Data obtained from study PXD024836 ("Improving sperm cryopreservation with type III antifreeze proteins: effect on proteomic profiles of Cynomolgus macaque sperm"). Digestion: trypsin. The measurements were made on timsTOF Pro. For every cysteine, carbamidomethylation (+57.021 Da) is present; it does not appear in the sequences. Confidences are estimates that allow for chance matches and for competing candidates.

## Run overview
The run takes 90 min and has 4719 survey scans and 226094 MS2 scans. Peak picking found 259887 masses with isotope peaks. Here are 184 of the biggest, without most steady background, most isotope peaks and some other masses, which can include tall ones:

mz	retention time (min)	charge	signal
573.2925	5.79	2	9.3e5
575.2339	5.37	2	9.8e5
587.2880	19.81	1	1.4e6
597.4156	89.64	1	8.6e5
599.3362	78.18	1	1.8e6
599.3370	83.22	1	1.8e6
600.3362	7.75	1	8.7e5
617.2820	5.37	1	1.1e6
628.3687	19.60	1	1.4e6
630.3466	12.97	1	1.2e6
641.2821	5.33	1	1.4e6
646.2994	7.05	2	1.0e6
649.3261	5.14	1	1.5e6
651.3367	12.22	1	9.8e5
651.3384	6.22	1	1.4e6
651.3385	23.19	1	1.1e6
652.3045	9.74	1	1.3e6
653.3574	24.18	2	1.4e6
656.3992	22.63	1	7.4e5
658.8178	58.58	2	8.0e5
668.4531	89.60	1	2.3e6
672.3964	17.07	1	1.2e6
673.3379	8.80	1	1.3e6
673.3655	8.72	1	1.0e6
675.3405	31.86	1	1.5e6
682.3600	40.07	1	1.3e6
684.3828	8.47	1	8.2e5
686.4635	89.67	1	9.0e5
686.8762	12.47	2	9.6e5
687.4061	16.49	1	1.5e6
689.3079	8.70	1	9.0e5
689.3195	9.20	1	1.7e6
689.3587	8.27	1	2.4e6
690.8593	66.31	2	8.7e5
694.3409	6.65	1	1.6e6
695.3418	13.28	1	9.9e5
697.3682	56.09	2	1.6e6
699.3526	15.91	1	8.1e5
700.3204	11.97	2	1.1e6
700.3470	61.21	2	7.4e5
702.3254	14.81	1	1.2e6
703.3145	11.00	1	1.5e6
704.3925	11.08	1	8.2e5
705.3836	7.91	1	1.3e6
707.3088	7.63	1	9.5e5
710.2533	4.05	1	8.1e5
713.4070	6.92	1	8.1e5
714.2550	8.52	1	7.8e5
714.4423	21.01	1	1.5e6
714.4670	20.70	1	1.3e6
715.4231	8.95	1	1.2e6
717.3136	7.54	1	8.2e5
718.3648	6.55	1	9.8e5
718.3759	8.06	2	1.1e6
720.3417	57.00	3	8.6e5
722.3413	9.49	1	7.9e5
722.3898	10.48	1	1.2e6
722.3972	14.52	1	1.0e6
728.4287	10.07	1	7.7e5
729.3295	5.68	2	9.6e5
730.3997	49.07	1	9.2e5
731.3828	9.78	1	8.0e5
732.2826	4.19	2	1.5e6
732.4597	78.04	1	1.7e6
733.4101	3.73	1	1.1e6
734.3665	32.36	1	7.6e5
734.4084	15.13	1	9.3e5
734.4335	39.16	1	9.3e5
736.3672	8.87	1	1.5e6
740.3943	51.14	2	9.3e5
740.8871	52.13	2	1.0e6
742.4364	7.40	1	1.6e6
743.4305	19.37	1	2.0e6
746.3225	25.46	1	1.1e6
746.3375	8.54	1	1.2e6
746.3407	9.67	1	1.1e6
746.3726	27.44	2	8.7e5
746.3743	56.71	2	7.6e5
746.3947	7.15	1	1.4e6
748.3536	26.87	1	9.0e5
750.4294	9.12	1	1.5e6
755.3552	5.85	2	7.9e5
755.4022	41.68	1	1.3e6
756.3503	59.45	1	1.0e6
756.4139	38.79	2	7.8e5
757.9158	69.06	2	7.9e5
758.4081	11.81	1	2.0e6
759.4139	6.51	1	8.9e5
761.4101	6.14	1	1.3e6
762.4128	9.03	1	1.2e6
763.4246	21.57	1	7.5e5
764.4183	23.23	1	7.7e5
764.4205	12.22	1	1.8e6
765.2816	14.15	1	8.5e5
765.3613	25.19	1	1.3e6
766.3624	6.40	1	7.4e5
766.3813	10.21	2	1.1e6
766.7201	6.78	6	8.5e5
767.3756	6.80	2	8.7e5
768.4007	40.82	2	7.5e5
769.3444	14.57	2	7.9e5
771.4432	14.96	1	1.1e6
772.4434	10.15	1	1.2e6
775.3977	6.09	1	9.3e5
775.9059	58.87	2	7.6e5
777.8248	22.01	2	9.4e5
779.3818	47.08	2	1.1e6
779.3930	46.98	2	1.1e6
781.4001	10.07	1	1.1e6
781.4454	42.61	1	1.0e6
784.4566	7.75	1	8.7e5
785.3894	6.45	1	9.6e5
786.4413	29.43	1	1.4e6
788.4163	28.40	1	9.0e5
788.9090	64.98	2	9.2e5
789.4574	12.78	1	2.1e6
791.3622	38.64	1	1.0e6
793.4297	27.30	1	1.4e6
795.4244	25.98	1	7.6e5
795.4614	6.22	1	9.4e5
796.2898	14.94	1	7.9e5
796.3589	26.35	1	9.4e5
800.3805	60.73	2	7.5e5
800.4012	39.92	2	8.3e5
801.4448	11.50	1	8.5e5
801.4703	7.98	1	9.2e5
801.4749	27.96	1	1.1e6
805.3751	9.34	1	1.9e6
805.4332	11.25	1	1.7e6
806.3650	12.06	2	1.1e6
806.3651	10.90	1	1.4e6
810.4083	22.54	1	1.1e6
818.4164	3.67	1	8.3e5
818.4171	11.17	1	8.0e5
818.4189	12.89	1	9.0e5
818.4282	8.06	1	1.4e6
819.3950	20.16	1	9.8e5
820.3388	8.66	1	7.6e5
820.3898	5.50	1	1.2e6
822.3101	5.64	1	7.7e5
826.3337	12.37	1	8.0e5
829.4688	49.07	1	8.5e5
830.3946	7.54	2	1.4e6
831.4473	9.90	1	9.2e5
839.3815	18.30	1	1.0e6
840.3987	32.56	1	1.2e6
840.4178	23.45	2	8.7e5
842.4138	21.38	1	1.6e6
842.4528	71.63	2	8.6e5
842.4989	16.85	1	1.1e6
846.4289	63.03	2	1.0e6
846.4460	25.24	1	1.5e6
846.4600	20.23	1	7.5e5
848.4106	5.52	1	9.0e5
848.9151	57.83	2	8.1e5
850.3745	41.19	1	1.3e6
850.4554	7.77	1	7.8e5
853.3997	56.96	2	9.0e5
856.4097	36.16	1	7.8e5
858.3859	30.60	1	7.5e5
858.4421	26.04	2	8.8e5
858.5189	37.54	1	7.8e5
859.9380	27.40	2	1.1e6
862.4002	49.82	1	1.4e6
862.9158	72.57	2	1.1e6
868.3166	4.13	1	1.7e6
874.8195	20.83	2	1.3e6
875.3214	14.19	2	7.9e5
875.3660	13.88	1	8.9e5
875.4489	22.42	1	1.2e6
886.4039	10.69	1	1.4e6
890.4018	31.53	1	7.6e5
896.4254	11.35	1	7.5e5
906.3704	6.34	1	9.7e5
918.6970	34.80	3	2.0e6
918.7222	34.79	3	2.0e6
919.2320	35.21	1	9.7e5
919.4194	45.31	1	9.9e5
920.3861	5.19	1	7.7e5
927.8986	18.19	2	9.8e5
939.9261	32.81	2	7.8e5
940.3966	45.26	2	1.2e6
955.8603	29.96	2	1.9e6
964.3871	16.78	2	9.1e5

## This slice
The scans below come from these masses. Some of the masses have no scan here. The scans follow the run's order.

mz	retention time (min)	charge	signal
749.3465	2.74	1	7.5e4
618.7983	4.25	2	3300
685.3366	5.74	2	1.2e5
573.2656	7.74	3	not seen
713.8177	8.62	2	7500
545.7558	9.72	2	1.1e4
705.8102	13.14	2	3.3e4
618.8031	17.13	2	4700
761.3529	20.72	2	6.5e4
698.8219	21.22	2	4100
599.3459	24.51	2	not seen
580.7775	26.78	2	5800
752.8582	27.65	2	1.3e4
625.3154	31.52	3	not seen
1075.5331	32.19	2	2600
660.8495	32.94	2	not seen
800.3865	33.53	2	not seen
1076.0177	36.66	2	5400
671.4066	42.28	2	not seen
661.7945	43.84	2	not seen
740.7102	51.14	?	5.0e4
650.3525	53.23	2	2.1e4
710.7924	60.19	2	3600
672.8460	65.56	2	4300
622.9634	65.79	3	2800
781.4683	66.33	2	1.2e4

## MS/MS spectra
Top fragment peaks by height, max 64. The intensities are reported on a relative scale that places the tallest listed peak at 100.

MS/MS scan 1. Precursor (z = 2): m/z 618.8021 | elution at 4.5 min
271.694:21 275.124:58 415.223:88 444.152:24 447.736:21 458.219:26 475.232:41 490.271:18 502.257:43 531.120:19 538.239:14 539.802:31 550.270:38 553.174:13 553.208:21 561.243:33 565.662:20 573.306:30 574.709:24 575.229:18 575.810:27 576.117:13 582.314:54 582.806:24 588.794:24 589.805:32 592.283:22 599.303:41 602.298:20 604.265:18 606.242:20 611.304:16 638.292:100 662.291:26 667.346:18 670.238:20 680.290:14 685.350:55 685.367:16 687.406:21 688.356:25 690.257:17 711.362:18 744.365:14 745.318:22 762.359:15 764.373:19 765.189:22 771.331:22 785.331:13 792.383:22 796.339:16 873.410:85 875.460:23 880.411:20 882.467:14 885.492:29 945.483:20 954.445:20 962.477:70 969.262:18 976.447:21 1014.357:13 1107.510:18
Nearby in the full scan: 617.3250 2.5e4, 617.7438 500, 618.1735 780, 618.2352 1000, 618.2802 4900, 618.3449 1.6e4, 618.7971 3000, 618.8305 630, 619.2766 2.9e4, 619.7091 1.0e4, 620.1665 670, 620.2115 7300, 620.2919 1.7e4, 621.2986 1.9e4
Candidates, best first:
- HHSIYPSPGNK (almost certain, 99%)
Fragment annotation:
ion	m/z
b2	275.124
y4	415.223
b4	475.232
y5	502.257
y10²⁺	550.270
y6	599.303
b5	638.292
y7	762.359
y9	962.477
b9	976.447

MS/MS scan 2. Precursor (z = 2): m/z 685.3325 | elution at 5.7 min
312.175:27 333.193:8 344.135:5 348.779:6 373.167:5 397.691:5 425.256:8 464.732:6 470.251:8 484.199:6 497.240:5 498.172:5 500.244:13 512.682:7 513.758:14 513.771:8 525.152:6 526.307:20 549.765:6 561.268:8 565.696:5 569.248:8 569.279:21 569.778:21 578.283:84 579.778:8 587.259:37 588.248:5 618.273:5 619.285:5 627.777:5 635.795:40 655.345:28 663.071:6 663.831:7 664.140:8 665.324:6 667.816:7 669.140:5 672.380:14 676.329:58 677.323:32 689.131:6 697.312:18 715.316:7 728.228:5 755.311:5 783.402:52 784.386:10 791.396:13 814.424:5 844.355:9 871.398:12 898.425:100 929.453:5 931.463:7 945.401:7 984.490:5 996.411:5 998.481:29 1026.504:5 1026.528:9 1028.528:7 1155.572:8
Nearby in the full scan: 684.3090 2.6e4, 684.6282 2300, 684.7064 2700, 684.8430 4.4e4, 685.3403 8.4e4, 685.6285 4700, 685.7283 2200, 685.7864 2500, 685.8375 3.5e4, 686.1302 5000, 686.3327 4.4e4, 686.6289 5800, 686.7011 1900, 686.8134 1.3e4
Candidates, best first:
- VDEKDQETLHR (almost certain, 99%)
Fragment annotation:
ion	m/z
y2	312.175
b3	344.135
internal DEK	373.167
y3	425.256
y8²⁺	513.771
y4	526.307
b5-H2O	569.248
y9-H2O²⁺	569.279
y9-NH3²⁺	569.778
y9²⁺	578.283
b5	587.259
y10²⁺	635.795
y5	655.345
p-H2O²⁺	676.329
b6-H2O	697.312
b6	715.316
y6	783.402
b7	844.355
y7	898.425
b8	945.401
y8	1026.528
y9	1155.572

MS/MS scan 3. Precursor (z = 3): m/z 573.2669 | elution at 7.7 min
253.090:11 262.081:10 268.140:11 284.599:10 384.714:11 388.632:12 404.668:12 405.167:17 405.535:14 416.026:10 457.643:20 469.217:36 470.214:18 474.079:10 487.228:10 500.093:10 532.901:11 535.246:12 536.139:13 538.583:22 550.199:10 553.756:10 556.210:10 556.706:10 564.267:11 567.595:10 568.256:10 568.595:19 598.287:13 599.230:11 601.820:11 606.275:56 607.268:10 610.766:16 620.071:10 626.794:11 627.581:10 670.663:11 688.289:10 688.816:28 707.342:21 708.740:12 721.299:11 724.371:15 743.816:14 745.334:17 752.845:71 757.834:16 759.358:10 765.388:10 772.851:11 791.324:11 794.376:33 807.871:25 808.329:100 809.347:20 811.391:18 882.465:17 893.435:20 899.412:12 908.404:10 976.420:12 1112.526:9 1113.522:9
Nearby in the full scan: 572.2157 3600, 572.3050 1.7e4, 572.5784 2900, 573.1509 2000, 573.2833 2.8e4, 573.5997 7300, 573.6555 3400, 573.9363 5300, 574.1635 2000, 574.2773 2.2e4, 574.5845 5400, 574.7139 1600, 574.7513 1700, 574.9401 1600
Candidates, best first:
- NVQRPESVSDHMYR (almost certain, 99%)
Fragment annotation:
ion	m/z
internal DH	253.090
y6²⁺	404.668
y3	469.217
p-NH3³⁺	567.595
y4	606.275
y10²⁺	610.766
y11²⁺	688.816
b6-NH3	707.342
y5	721.299
b6	724.371
y12²⁺	752.845
b7-NH3	794.376
y6	808.329
b7	811.391
b8-NH3	893.435
y8-H2O	976.420
b10	1112.526
b10 M+1	1113.522

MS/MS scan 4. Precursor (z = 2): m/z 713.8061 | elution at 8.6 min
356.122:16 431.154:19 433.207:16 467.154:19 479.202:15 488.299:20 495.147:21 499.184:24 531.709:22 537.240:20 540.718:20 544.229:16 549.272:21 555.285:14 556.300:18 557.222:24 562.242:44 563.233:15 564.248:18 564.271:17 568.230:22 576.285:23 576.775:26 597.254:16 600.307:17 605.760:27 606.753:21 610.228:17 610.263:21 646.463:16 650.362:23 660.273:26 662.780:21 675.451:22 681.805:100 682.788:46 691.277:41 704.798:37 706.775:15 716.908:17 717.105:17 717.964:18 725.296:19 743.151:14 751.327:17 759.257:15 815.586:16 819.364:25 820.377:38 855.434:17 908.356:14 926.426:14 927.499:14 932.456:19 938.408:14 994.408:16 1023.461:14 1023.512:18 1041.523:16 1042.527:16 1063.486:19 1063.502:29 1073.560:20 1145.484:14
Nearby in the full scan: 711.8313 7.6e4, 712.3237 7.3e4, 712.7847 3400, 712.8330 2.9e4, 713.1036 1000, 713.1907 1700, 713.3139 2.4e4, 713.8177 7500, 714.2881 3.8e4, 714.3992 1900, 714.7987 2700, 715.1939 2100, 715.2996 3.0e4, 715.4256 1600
Candidates, best first:
- M(ox)TDMLKEEEER (more likely than not, 80%)
- MTDM(ox)LKEEEER (less likely, 15%)
Fragment annotation under the best match:
ion	m/z
b4-CH4SO	431.154
y3	433.207
a4	467.154
b4	495.147
y4-H2O	544.229
y4	562.242
p-CH4SO²⁺	681.805
y5	691.277
p-H2O²⁺	704.798
y6	819.364
y7	932.456
b8	994.408
y8	1063.502

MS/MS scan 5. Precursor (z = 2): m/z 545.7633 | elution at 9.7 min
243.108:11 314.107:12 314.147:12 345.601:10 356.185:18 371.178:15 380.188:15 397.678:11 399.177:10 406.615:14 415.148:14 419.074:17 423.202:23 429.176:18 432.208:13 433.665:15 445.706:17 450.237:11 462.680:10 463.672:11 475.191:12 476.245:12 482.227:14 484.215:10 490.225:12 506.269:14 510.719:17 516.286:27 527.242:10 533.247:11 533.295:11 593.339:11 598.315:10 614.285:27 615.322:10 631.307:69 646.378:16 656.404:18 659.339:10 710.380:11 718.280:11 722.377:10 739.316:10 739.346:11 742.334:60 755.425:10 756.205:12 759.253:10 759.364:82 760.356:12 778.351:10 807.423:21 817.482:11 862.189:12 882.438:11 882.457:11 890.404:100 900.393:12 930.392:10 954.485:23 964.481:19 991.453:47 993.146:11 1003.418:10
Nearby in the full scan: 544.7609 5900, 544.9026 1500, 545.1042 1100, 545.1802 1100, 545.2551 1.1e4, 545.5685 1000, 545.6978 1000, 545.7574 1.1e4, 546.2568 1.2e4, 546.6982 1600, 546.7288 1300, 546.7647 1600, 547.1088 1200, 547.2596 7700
Candidates, best first:
- VTMQNLNDR (more likely than not, 75%)
Fragment annotation:
ion	m/z
b3-H2O	314.147
y6-H2O²⁺	371.178
y6²⁺	380.188
y7²⁺	445.706
internal TMQN	475.191
y5-NH3	614.285
y5	631.307
y6-NH3	742.334
y6	759.364
y7	890.404
y8	991.453

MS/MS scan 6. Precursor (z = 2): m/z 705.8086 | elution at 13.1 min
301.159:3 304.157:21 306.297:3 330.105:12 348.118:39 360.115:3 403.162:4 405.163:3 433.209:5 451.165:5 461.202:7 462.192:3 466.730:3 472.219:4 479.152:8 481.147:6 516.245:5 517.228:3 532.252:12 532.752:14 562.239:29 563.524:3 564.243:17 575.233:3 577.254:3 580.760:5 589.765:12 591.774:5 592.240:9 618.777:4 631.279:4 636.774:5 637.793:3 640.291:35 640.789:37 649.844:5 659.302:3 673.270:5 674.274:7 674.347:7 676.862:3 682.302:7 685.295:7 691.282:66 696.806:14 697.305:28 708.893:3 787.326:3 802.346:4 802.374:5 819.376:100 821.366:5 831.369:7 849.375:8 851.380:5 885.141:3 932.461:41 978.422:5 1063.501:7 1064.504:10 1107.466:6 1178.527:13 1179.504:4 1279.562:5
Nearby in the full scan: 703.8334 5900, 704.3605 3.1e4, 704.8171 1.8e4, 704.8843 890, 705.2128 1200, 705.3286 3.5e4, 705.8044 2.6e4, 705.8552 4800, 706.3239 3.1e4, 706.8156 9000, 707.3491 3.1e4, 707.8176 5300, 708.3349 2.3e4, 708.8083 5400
Candidates, best first:
- MTDMLKEEEER (almost certain, 99%)
Fragment annotation:
ion	m/z
y2	304.157
b3-H2O	330.105
b3	348.118
a4	451.165
internal TDML	461.202
y7²⁺	466.730
b4	479.152
y8²⁺	532.252
y8²⁺ M+1	532.752
y4	562.239
a5	564.243
y9-H2O²⁺	580.760
y9²⁺	589.765
b5	592.240
y10-H2O²⁺	631.279
y10²⁺	640.291
y10²⁺ M+1	640.789
y5-H2O	673.270
y5	691.282
p-H2O²⁺	696.806
p-NH3²⁺	697.305
y6-NH3	802.346
y6	819.376
b7-H2O	831.369
b7	849.375
y7	932.461
b8	978.422
y8	1063.501
b9	1107.466
y9	1178.527
y10	1279.562

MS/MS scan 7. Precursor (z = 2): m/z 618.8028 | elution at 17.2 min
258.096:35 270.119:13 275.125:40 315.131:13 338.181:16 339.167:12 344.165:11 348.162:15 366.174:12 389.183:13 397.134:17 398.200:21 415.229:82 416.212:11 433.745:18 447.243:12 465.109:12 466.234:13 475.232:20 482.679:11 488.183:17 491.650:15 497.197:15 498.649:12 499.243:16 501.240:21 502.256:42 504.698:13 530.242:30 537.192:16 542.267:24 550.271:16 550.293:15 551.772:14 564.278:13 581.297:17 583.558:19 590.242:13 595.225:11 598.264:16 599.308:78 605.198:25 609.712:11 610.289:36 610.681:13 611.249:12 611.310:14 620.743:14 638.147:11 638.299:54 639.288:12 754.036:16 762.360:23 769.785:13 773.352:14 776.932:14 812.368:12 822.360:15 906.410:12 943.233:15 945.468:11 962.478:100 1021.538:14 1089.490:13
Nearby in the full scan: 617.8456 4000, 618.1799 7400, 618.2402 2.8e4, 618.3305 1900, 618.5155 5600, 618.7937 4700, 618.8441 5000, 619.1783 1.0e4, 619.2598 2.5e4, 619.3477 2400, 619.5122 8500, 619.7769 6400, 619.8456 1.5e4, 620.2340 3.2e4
The same precursor as scan 1, but 13 min later. Recurring here: that scan's b4, b5, y4, y5, y6, y7, y9 and y10²⁺.
Candidates, best first:
- HHSIYPSPGNK (almost certain, 99%)
Fragment annotation:
ion	m/z
b2	275.125
internal HSI	338.181
y4-NH3	398.200
y4	415.229
a4	447.243
b4	475.232
internal HSIY	501.240
y5	502.256
y10²⁺	550.271
y6-H2O	581.297
y6	599.308
p-NH3²⁺	610.289
b5	638.299
y7	762.360
y9-NH3	945.468
y9	962.478

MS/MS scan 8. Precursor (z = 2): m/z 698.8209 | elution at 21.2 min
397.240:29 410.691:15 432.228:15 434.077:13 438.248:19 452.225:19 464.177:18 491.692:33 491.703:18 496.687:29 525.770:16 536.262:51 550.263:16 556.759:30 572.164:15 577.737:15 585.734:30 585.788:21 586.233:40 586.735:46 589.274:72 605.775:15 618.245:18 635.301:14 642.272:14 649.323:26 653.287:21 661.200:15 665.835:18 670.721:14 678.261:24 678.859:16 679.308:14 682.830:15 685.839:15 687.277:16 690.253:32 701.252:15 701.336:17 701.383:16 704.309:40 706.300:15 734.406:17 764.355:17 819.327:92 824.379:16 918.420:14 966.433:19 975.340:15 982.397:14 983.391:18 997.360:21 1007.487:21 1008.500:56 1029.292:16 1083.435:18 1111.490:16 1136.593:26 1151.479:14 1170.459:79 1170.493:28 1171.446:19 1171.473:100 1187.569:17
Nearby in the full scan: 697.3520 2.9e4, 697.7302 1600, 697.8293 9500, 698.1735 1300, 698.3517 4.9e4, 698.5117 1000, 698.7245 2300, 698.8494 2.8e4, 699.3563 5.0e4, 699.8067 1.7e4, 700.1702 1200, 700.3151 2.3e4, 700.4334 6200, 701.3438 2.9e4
Candidates, best first:
- LISTYDDHYNR (almost certain, 99%)
Fragment annotation:
ion	m/z
b4-H2O	397.240
y3	452.225
y7²⁺	491.703
y9²⁺	585.734
y9²⁺ M+1	586.233
y9²⁺ M+2	586.735
y4	589.274
y5-NH3	687.277
y5	704.309
y6	819.327
y7	982.397
y8	1083.435
y9	1170.493

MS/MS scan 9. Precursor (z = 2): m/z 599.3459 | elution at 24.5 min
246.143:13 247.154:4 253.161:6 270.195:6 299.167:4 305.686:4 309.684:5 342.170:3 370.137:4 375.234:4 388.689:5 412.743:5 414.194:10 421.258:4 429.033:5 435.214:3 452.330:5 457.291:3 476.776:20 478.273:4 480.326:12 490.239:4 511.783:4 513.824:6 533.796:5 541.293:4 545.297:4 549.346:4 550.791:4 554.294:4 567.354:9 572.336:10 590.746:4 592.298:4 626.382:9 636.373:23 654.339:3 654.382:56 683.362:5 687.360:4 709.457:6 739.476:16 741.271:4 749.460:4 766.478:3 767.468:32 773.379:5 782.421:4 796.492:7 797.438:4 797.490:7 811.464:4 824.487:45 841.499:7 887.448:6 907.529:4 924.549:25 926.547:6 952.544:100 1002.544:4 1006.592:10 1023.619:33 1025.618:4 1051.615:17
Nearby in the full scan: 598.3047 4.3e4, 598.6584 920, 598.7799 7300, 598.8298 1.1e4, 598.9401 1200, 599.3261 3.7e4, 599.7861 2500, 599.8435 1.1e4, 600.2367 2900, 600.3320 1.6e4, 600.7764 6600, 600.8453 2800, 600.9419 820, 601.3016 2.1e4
Candidates, best first:
- IRPISSIGQVQ (almost certain, 99%)
Fragment annotation:
ion	m/z
y2	246.143
b2-NH3	253.161
internal IGQ	299.167
b7-H2O²⁺	375.234
b8²⁺	412.743
y4-NH3	414.194
a4	452.330
b9²⁺	476.776
b4	480.326
y10-H2O²⁺	533.796
b5-H2O	549.346
b5	567.354
b6-H2O	636.373
b6	654.382
a7	739.476
b7-H2O	749.460
b7	767.468
a8	796.492
b8	824.487
a9	924.549
b9	952.544
a10	1023.619
b10	1051.615

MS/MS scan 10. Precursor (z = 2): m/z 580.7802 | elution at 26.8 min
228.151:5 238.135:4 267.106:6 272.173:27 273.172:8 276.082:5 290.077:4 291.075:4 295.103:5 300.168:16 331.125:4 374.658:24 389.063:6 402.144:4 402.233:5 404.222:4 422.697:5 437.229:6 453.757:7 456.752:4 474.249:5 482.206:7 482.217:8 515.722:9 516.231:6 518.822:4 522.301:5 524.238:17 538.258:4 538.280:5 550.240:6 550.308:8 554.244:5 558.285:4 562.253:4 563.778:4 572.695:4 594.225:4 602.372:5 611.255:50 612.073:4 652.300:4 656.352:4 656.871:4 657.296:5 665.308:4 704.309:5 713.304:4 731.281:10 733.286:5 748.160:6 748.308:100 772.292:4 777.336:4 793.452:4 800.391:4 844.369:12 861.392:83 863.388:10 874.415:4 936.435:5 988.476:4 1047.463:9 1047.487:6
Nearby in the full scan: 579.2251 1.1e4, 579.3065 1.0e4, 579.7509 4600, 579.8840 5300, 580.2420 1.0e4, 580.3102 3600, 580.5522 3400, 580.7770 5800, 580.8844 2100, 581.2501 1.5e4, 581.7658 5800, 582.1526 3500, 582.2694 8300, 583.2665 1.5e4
Candidates, best first:
- LWIHECFR (almost certain, 99%)
Fragment annotation:
ion	m/z
internal HE	267.106
a2	272.173
internal EC	290.077
b2	300.168
y5²⁺	374.658
y6-NH3²⁺	422.697
y3	482.217
y7-NH3²⁺	515.722
y7²⁺	524.238
b4	550.308
y4-NH3	594.225
y4	611.255
y5-NH3	731.281
y5	748.308
y6-NH3	844.369
y6	861.392
y7	1047.487

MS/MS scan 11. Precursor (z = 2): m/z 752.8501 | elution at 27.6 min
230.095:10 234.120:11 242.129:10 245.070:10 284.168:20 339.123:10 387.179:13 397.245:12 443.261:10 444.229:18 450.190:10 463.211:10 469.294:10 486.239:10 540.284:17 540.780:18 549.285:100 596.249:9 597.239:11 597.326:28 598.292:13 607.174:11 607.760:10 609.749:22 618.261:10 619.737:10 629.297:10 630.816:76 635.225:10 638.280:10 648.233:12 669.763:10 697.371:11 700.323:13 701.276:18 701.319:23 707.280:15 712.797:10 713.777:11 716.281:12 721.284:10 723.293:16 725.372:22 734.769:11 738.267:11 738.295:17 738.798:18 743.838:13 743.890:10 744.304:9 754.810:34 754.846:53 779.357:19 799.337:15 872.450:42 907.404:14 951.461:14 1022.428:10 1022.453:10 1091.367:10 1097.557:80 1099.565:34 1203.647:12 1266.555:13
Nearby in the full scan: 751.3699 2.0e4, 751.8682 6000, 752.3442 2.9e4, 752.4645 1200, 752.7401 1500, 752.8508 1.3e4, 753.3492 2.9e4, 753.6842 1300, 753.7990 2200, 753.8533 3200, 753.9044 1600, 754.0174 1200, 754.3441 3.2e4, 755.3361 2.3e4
Candidates, best first:
- DEYPQFQEALHK (highly likely, 90%)
Fragment annotation:
ion	m/z
b2	245.070
y2	284.168
y3	397.245
y9-H2O²⁺	540.284
y9²⁺	549.285
y5	597.326
y10²⁺	630.816
internal PQFQEA	701.319
p-H2O²⁺	743.838
y7	872.450
y9	1097.557

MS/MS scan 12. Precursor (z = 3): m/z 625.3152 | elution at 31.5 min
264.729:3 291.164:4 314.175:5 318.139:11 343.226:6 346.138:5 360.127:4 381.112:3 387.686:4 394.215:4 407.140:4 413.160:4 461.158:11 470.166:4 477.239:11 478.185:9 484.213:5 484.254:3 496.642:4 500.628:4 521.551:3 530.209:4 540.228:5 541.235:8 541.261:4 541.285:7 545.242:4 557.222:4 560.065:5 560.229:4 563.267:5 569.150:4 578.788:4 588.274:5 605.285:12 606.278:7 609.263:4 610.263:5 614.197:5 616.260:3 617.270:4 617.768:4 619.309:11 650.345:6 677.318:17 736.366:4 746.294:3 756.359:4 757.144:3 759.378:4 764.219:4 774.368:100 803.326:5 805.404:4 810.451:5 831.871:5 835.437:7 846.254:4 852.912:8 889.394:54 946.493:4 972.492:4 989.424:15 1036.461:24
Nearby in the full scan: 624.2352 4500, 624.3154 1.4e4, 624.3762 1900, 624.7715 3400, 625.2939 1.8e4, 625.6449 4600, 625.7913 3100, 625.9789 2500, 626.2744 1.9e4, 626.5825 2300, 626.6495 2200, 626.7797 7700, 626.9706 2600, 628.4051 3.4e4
Candidates, best first:
- GLTGNHGVVHPSLADSANK (about even, 60%)
Fragment annotation:
ion	m/z
b12²⁺	578.788
y6	605.285
p-H2O³⁺	619.309
b8	736.366
y8	805.404
b9	835.437
b10	972.492

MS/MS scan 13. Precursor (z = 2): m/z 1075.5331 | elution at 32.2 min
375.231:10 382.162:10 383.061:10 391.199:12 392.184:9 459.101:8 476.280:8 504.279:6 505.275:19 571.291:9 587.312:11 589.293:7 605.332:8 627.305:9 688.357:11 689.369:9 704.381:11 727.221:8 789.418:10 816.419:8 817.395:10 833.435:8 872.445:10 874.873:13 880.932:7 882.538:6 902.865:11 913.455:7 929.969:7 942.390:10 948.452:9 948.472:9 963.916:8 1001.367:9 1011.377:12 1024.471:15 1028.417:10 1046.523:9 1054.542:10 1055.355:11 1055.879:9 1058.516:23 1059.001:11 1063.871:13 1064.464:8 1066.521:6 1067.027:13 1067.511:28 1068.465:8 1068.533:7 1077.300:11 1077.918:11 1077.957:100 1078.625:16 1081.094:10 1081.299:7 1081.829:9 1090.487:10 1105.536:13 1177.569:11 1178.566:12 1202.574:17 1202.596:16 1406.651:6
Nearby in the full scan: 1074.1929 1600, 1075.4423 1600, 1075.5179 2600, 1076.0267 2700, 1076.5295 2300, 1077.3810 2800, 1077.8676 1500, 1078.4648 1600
Candidates, best first:
- QYVLTTQNPNGTESEITVR (almost certain, 99%)
Fragment annotation:
ion	m/z
y3	375.231
b3	391.199
b4	504.279
b5-H2O	587.312
b5	605.332
b6-H2O	688.357
y6	704.381
b7-H2O	816.419
b7-NH3	817.395
y7	833.435
y17²⁺	929.969
b8	948.472
p-H2O²⁺	1066.521
p-NH3²⁺	1067.027
y10	1105.536
y11	1202.596

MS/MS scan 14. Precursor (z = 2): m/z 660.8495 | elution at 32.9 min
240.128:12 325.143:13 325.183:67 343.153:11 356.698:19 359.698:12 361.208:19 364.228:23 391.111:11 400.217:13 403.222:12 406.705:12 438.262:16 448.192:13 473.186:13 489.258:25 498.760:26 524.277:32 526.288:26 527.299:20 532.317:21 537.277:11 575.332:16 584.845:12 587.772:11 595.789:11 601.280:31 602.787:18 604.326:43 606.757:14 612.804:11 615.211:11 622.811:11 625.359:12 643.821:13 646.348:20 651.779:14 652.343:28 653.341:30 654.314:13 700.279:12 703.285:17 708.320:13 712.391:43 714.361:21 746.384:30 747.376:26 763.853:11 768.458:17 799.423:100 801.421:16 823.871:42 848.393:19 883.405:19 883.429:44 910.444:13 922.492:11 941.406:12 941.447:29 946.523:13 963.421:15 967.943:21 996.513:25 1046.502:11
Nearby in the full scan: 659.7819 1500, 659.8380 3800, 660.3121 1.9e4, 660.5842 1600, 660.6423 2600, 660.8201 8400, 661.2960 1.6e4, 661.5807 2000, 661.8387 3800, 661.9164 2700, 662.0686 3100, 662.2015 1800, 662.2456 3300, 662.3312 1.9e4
Candidates, best first:
- NPLLHAWQVDK (almost certain, 98%)
Fragment annotation:
ion	m/z
b3	325.183
y3	361.208
internal LLH	364.228
b4	438.262
y4	489.258
y8²⁺	498.760
internal PLLHA	532.317
b5	575.332
b6	646.348
p-NH3²⁺	652.343
y6	746.384
y7	883.429
y8	996.513

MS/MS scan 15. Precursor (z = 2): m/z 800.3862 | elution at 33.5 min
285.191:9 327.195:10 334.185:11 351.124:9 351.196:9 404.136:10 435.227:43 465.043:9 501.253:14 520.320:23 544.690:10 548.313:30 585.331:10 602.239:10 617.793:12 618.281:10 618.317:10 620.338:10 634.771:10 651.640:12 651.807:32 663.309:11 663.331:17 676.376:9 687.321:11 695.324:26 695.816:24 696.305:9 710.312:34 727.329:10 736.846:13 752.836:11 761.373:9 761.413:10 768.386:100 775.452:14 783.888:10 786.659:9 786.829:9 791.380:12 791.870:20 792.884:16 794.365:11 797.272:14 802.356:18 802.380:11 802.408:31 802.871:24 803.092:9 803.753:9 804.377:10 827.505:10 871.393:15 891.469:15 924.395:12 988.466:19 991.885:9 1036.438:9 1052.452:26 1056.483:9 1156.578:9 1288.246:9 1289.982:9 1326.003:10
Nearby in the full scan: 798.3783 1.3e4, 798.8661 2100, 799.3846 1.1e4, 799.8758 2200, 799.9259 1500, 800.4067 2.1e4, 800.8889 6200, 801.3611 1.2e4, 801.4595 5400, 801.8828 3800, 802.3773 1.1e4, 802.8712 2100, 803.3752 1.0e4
Candidates, best first:
- PLSHLQVDGGM(ox)TSNK (almost certain, 99%)
Fragment annotation:
ion	m/z
b4	435.227
a5	520.320
b5	548.313
b12-H2O²⁺	617.793
b12-NH3²⁺	618.281
y12²⁺	651.807
b6	676.376
y13²⁺	695.324
y7	710.312
b14²⁺	727.329
p-CH4SO²⁺	768.386
b7	775.452
p-H2O²⁺	791.380
p-NH3²⁺	791.870
y9	924.395
y10-CH4SO	988.466
y10	1052.452

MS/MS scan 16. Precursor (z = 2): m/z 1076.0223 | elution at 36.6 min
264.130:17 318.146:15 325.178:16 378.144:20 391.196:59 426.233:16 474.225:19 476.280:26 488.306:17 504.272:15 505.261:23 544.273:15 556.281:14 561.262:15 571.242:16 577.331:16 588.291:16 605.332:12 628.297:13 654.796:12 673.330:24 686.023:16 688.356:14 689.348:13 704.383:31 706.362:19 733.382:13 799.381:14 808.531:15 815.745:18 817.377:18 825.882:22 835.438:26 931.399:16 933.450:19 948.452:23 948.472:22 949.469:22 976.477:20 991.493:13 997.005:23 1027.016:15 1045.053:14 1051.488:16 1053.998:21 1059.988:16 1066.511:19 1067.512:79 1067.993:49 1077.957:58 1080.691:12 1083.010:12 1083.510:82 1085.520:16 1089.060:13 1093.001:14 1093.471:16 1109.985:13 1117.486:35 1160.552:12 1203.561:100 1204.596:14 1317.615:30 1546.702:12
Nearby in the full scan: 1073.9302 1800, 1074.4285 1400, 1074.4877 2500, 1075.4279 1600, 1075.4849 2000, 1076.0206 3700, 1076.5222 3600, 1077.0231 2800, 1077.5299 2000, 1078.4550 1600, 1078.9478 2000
Against scan 13, this peptide measures about 0.98 Da heavier. The peaks in common include scan 13's b3, b4, b5, b8 and y6. Moved by the same mass: scan 13's y11 to 1203.561.
Candidates, best first:
- QYVLTTQNPN(deam)GTESEITVR (more likely than not, 80%)
Fragment annotation:
ion	m/z
a2	264.130
b3	391.196
a4	476.280
y4	488.306
b4	504.272
a5	577.331
b5-NH3	588.291
b5	605.332
b6-H2O	688.356
b6-NH3	689.348
y6	704.383
b6	706.362
b8	948.472
b8 M+1	949.469
y9	991.493
p-NH3²⁺	1067.512
b10	1160.552
y11	1203.561
y12	1317.615
y14	1546.702

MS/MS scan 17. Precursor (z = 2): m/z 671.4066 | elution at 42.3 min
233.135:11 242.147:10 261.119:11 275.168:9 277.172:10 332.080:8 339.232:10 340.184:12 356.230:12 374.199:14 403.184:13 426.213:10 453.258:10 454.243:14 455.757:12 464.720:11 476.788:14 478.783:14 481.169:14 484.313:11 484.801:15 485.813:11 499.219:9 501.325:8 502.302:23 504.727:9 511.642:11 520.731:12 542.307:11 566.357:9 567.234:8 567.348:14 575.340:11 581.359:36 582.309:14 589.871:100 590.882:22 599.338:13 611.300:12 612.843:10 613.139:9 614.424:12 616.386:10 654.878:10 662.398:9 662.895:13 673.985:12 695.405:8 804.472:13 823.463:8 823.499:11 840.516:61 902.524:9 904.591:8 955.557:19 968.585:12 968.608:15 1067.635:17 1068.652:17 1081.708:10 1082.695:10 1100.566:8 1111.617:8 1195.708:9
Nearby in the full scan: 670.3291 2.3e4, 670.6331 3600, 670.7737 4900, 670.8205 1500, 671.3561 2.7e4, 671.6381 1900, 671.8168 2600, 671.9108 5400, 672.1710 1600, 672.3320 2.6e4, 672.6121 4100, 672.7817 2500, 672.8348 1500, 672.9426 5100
Candidates, best first:
- YPLKPEIILQK (almost certain, 99%)
Fragment annotation:
ion	m/z
internal LQ	242.147
b2	261.119
y2	275.168
internal PEI	340.184
b3	374.199
y4-NH3	484.313
y8²⁺	484.801
b4	502.302
y10-NH3²⁺	581.359
y10²⁺	589.871
y5	614.424
p-H2O²⁺	662.398
p-NH3²⁺	662.895
b7-H2O	823.463
y7-NH3	823.499
y7	840.516
y8	968.608
b9	1067.635
y9	1081.708
b10	1195.708

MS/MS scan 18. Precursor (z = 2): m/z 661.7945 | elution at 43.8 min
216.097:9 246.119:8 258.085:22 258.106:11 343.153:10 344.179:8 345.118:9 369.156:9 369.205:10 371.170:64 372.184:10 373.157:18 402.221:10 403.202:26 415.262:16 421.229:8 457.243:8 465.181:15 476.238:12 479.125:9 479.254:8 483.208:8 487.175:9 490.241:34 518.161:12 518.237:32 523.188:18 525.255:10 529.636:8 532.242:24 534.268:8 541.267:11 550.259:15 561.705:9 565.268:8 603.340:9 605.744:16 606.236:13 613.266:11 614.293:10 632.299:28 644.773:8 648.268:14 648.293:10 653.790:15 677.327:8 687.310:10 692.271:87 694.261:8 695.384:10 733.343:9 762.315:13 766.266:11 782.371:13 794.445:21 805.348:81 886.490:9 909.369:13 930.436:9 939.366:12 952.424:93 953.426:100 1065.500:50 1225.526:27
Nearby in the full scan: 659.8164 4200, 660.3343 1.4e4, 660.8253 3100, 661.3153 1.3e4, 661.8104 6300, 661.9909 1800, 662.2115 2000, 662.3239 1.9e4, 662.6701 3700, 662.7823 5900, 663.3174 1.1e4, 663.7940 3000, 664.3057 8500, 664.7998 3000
Candidates, best first:
- PCIFICENNR (almost certain, 99%)
Fragment annotation:
ion	m/z
b2	258.085
b3	371.170
y3	403.202
a4	490.241
internal CENN	518.161
b4	518.237
y4	532.242
internal CIFI	534.268
y9²⁺	613.266
y5	692.271
y6	805.348
y7	952.424
y7 M+1	953.426
y8	1065.500
y9	1225.526

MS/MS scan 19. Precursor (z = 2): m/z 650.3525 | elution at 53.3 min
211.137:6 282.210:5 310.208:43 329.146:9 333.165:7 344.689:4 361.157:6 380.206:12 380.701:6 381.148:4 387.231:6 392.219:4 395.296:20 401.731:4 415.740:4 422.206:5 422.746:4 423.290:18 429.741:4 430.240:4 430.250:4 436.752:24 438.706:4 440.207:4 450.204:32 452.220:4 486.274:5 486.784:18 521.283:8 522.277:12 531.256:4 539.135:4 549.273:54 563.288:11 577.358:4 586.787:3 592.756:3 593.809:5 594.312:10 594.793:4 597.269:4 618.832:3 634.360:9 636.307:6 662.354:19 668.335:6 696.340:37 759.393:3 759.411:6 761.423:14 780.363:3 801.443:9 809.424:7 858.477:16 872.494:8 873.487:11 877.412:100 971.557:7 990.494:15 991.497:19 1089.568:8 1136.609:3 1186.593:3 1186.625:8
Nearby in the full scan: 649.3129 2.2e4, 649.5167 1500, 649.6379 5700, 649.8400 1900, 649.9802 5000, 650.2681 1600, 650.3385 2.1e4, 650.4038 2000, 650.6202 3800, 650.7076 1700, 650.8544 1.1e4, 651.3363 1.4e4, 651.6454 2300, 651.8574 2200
Candidates, best first:
- LPVIPGSHAVFY (almost certain, 99%)
Fragment annotation:
ion	m/z
a3	282.210
b3	310.208
y2	329.146
b8-H2O²⁺	392.219
a4	395.296
b4	423.290
b9²⁺	436.752
internal PGSHA	450.204
b10²⁺	486.274
internal PGSHAV	549.273
b6	577.358
y11²⁺	593.809
y5	636.307
y7	780.363
b8	801.443
b9	872.494
y8	877.412
b10	971.557
y9	990.494
y10	1089.568
y11	1186.625

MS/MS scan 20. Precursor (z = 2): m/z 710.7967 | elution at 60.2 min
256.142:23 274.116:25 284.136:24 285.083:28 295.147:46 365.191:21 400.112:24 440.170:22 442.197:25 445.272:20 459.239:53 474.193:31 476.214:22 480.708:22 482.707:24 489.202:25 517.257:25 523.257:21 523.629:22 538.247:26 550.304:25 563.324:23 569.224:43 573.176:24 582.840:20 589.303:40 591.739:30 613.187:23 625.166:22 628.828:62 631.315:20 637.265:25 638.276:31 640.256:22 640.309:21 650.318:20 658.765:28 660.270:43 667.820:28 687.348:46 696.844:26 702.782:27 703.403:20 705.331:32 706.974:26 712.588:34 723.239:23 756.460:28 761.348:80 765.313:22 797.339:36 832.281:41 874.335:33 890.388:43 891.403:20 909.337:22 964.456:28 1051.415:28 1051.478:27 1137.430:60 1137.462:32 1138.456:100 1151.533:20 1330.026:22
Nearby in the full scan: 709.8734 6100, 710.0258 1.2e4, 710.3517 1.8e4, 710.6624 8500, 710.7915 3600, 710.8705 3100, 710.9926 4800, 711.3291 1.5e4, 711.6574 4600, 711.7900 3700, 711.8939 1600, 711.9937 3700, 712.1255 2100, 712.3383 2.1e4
Candidates, best first:
- PWSCEGDIWDR (more likely than not, 70%)
Fragment annotation:
ion	m/z
a2	256.142
b2	284.136
y9²⁺	569.224
y4	589.303
y6	761.348
b7	832.281
y7	890.388

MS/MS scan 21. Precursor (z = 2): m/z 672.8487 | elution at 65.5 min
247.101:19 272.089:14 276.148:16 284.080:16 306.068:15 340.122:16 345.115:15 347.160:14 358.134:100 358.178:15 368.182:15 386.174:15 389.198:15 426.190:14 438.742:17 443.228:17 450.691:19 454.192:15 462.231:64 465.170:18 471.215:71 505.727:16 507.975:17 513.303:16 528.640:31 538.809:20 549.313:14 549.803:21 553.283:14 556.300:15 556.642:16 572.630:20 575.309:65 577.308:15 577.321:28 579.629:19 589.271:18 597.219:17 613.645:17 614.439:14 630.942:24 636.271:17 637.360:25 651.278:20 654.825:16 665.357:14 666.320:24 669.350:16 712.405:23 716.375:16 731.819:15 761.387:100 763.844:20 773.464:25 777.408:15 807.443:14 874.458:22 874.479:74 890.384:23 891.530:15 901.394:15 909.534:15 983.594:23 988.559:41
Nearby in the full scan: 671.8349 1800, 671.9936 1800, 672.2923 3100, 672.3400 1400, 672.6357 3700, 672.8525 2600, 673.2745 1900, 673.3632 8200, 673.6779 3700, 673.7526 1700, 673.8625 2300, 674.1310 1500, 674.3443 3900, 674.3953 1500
Candidates, best first:
- NDQLLWLWEK (almost certain, 99%)
Fragment annotation:
ion	m/z
y2	276.148
b3-H2O	340.122
b3	358.134
b4-NH3	454.192
y3	462.231
b4	471.215
y8-H2O²⁺	549.313
y8-NH3²⁺	549.803
y4	575.309
y5	761.387
y6	874.479

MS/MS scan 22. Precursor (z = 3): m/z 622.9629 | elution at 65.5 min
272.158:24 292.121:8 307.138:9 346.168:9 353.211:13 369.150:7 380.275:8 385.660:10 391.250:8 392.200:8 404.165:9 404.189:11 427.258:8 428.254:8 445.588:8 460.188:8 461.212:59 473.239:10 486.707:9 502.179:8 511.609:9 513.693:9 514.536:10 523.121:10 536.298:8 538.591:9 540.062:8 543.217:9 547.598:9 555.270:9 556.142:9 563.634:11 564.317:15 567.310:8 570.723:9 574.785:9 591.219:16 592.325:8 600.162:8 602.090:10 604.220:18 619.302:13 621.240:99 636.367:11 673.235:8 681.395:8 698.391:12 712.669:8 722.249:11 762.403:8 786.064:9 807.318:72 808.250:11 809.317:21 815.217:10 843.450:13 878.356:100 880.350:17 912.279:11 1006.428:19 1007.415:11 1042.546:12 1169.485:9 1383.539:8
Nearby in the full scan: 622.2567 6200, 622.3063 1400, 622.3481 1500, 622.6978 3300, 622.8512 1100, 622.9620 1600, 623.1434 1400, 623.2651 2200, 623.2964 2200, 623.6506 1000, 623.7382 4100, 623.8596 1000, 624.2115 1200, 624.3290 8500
Candidates, best first:
- GLTVIDVYQAWCGPCK (almost certain, 99%)
Fragment annotation:
ion	m/z
b3	272.158
y2	307.138
b4-H2O	353.211
y6²⁺	404.165
y3	404.189
y4	461.212
y5-NH3	604.220
y5	621.240
b7	698.391
y6	807.318
b8-H2O	843.450
y7	878.356
y8	1006.428
b10-H2O	1042.546
y9	1169.485

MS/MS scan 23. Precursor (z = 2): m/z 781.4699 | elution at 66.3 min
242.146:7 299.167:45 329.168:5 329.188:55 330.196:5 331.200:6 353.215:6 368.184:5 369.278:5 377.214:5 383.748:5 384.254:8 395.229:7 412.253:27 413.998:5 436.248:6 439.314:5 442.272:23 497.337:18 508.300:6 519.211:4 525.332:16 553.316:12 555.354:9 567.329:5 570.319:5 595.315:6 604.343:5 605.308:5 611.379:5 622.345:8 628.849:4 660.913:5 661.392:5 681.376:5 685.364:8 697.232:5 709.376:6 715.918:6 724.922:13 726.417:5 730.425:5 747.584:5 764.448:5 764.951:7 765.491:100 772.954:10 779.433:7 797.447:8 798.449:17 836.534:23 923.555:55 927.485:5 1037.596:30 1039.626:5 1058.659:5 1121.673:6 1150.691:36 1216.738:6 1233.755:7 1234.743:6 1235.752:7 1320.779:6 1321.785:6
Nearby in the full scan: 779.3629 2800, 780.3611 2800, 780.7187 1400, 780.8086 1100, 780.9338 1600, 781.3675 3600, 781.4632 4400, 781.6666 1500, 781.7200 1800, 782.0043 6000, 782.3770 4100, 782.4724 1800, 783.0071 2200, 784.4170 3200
Candidates, best first:
- LQGLLNSAPLLLPGR (almost certain, 99%)
Fragment annotation:
ion	m/z
b2	242.146
b3	299.167
y3	329.188
a4	384.254
b4-NH3	395.229
b4	412.253
y4	442.272
a5	497.337
b5-NH3	508.300
b5	525.332
y5	555.354
y11-NH3²⁺	567.329
b6-NH3	622.345
y13²⁺	660.913
b7-NH3	709.376
y14-H2O²⁺	715.918
y14²⁺	724.922
b7	726.417
y7	765.491
p-NH3²⁺	772.954
b8-H2O	779.433
b8	797.447
y8	836.534
y9	923.555
y10	1037.596
y11	1150.691
b12-NH3	1216.738
b12	1233.755
y13	1320.779
y13 M+1	1321.785

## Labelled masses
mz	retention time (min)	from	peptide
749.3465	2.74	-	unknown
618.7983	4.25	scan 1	HHSIYPSPGNK
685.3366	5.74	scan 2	VDEKDQETLHR
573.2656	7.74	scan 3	NVQRPESVSDHMYR
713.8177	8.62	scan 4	M(ox)TDMLKEEEER (site uncertain)
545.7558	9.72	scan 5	VTMQNLNDR (uncertain)
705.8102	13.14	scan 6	MTDMLKEEEER
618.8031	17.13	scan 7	HHSIYPSPGNK
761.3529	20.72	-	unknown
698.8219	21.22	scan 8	LISTYDDHYNR
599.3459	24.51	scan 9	IRPISSIGQVQ
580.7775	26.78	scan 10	LWIHECFR
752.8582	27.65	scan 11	DEYPQFQEALHK
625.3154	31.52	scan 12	GLTGNHGVVHPSLADSANK (uncertain)
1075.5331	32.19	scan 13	QYVLTTQNPNGTESEITVR
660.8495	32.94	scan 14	NPLLHAWQVDK
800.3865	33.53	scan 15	PLSHLQVDGGM(ox)TSNK
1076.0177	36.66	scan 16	QYVLTTQNPN(deam)GTESEITVR (uncertain)
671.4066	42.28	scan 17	YPLKPEIILQK
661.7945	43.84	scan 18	PCIFICENNR
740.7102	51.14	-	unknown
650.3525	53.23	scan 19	LPVIPGSHAVFY
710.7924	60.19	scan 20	PWSCEGDIWDR (uncertain)
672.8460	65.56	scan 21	NDQLLWLWEK
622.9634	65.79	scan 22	GLTVIDVYQAWCGPCK
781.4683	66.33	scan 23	LQGLLNSAPLLLPGR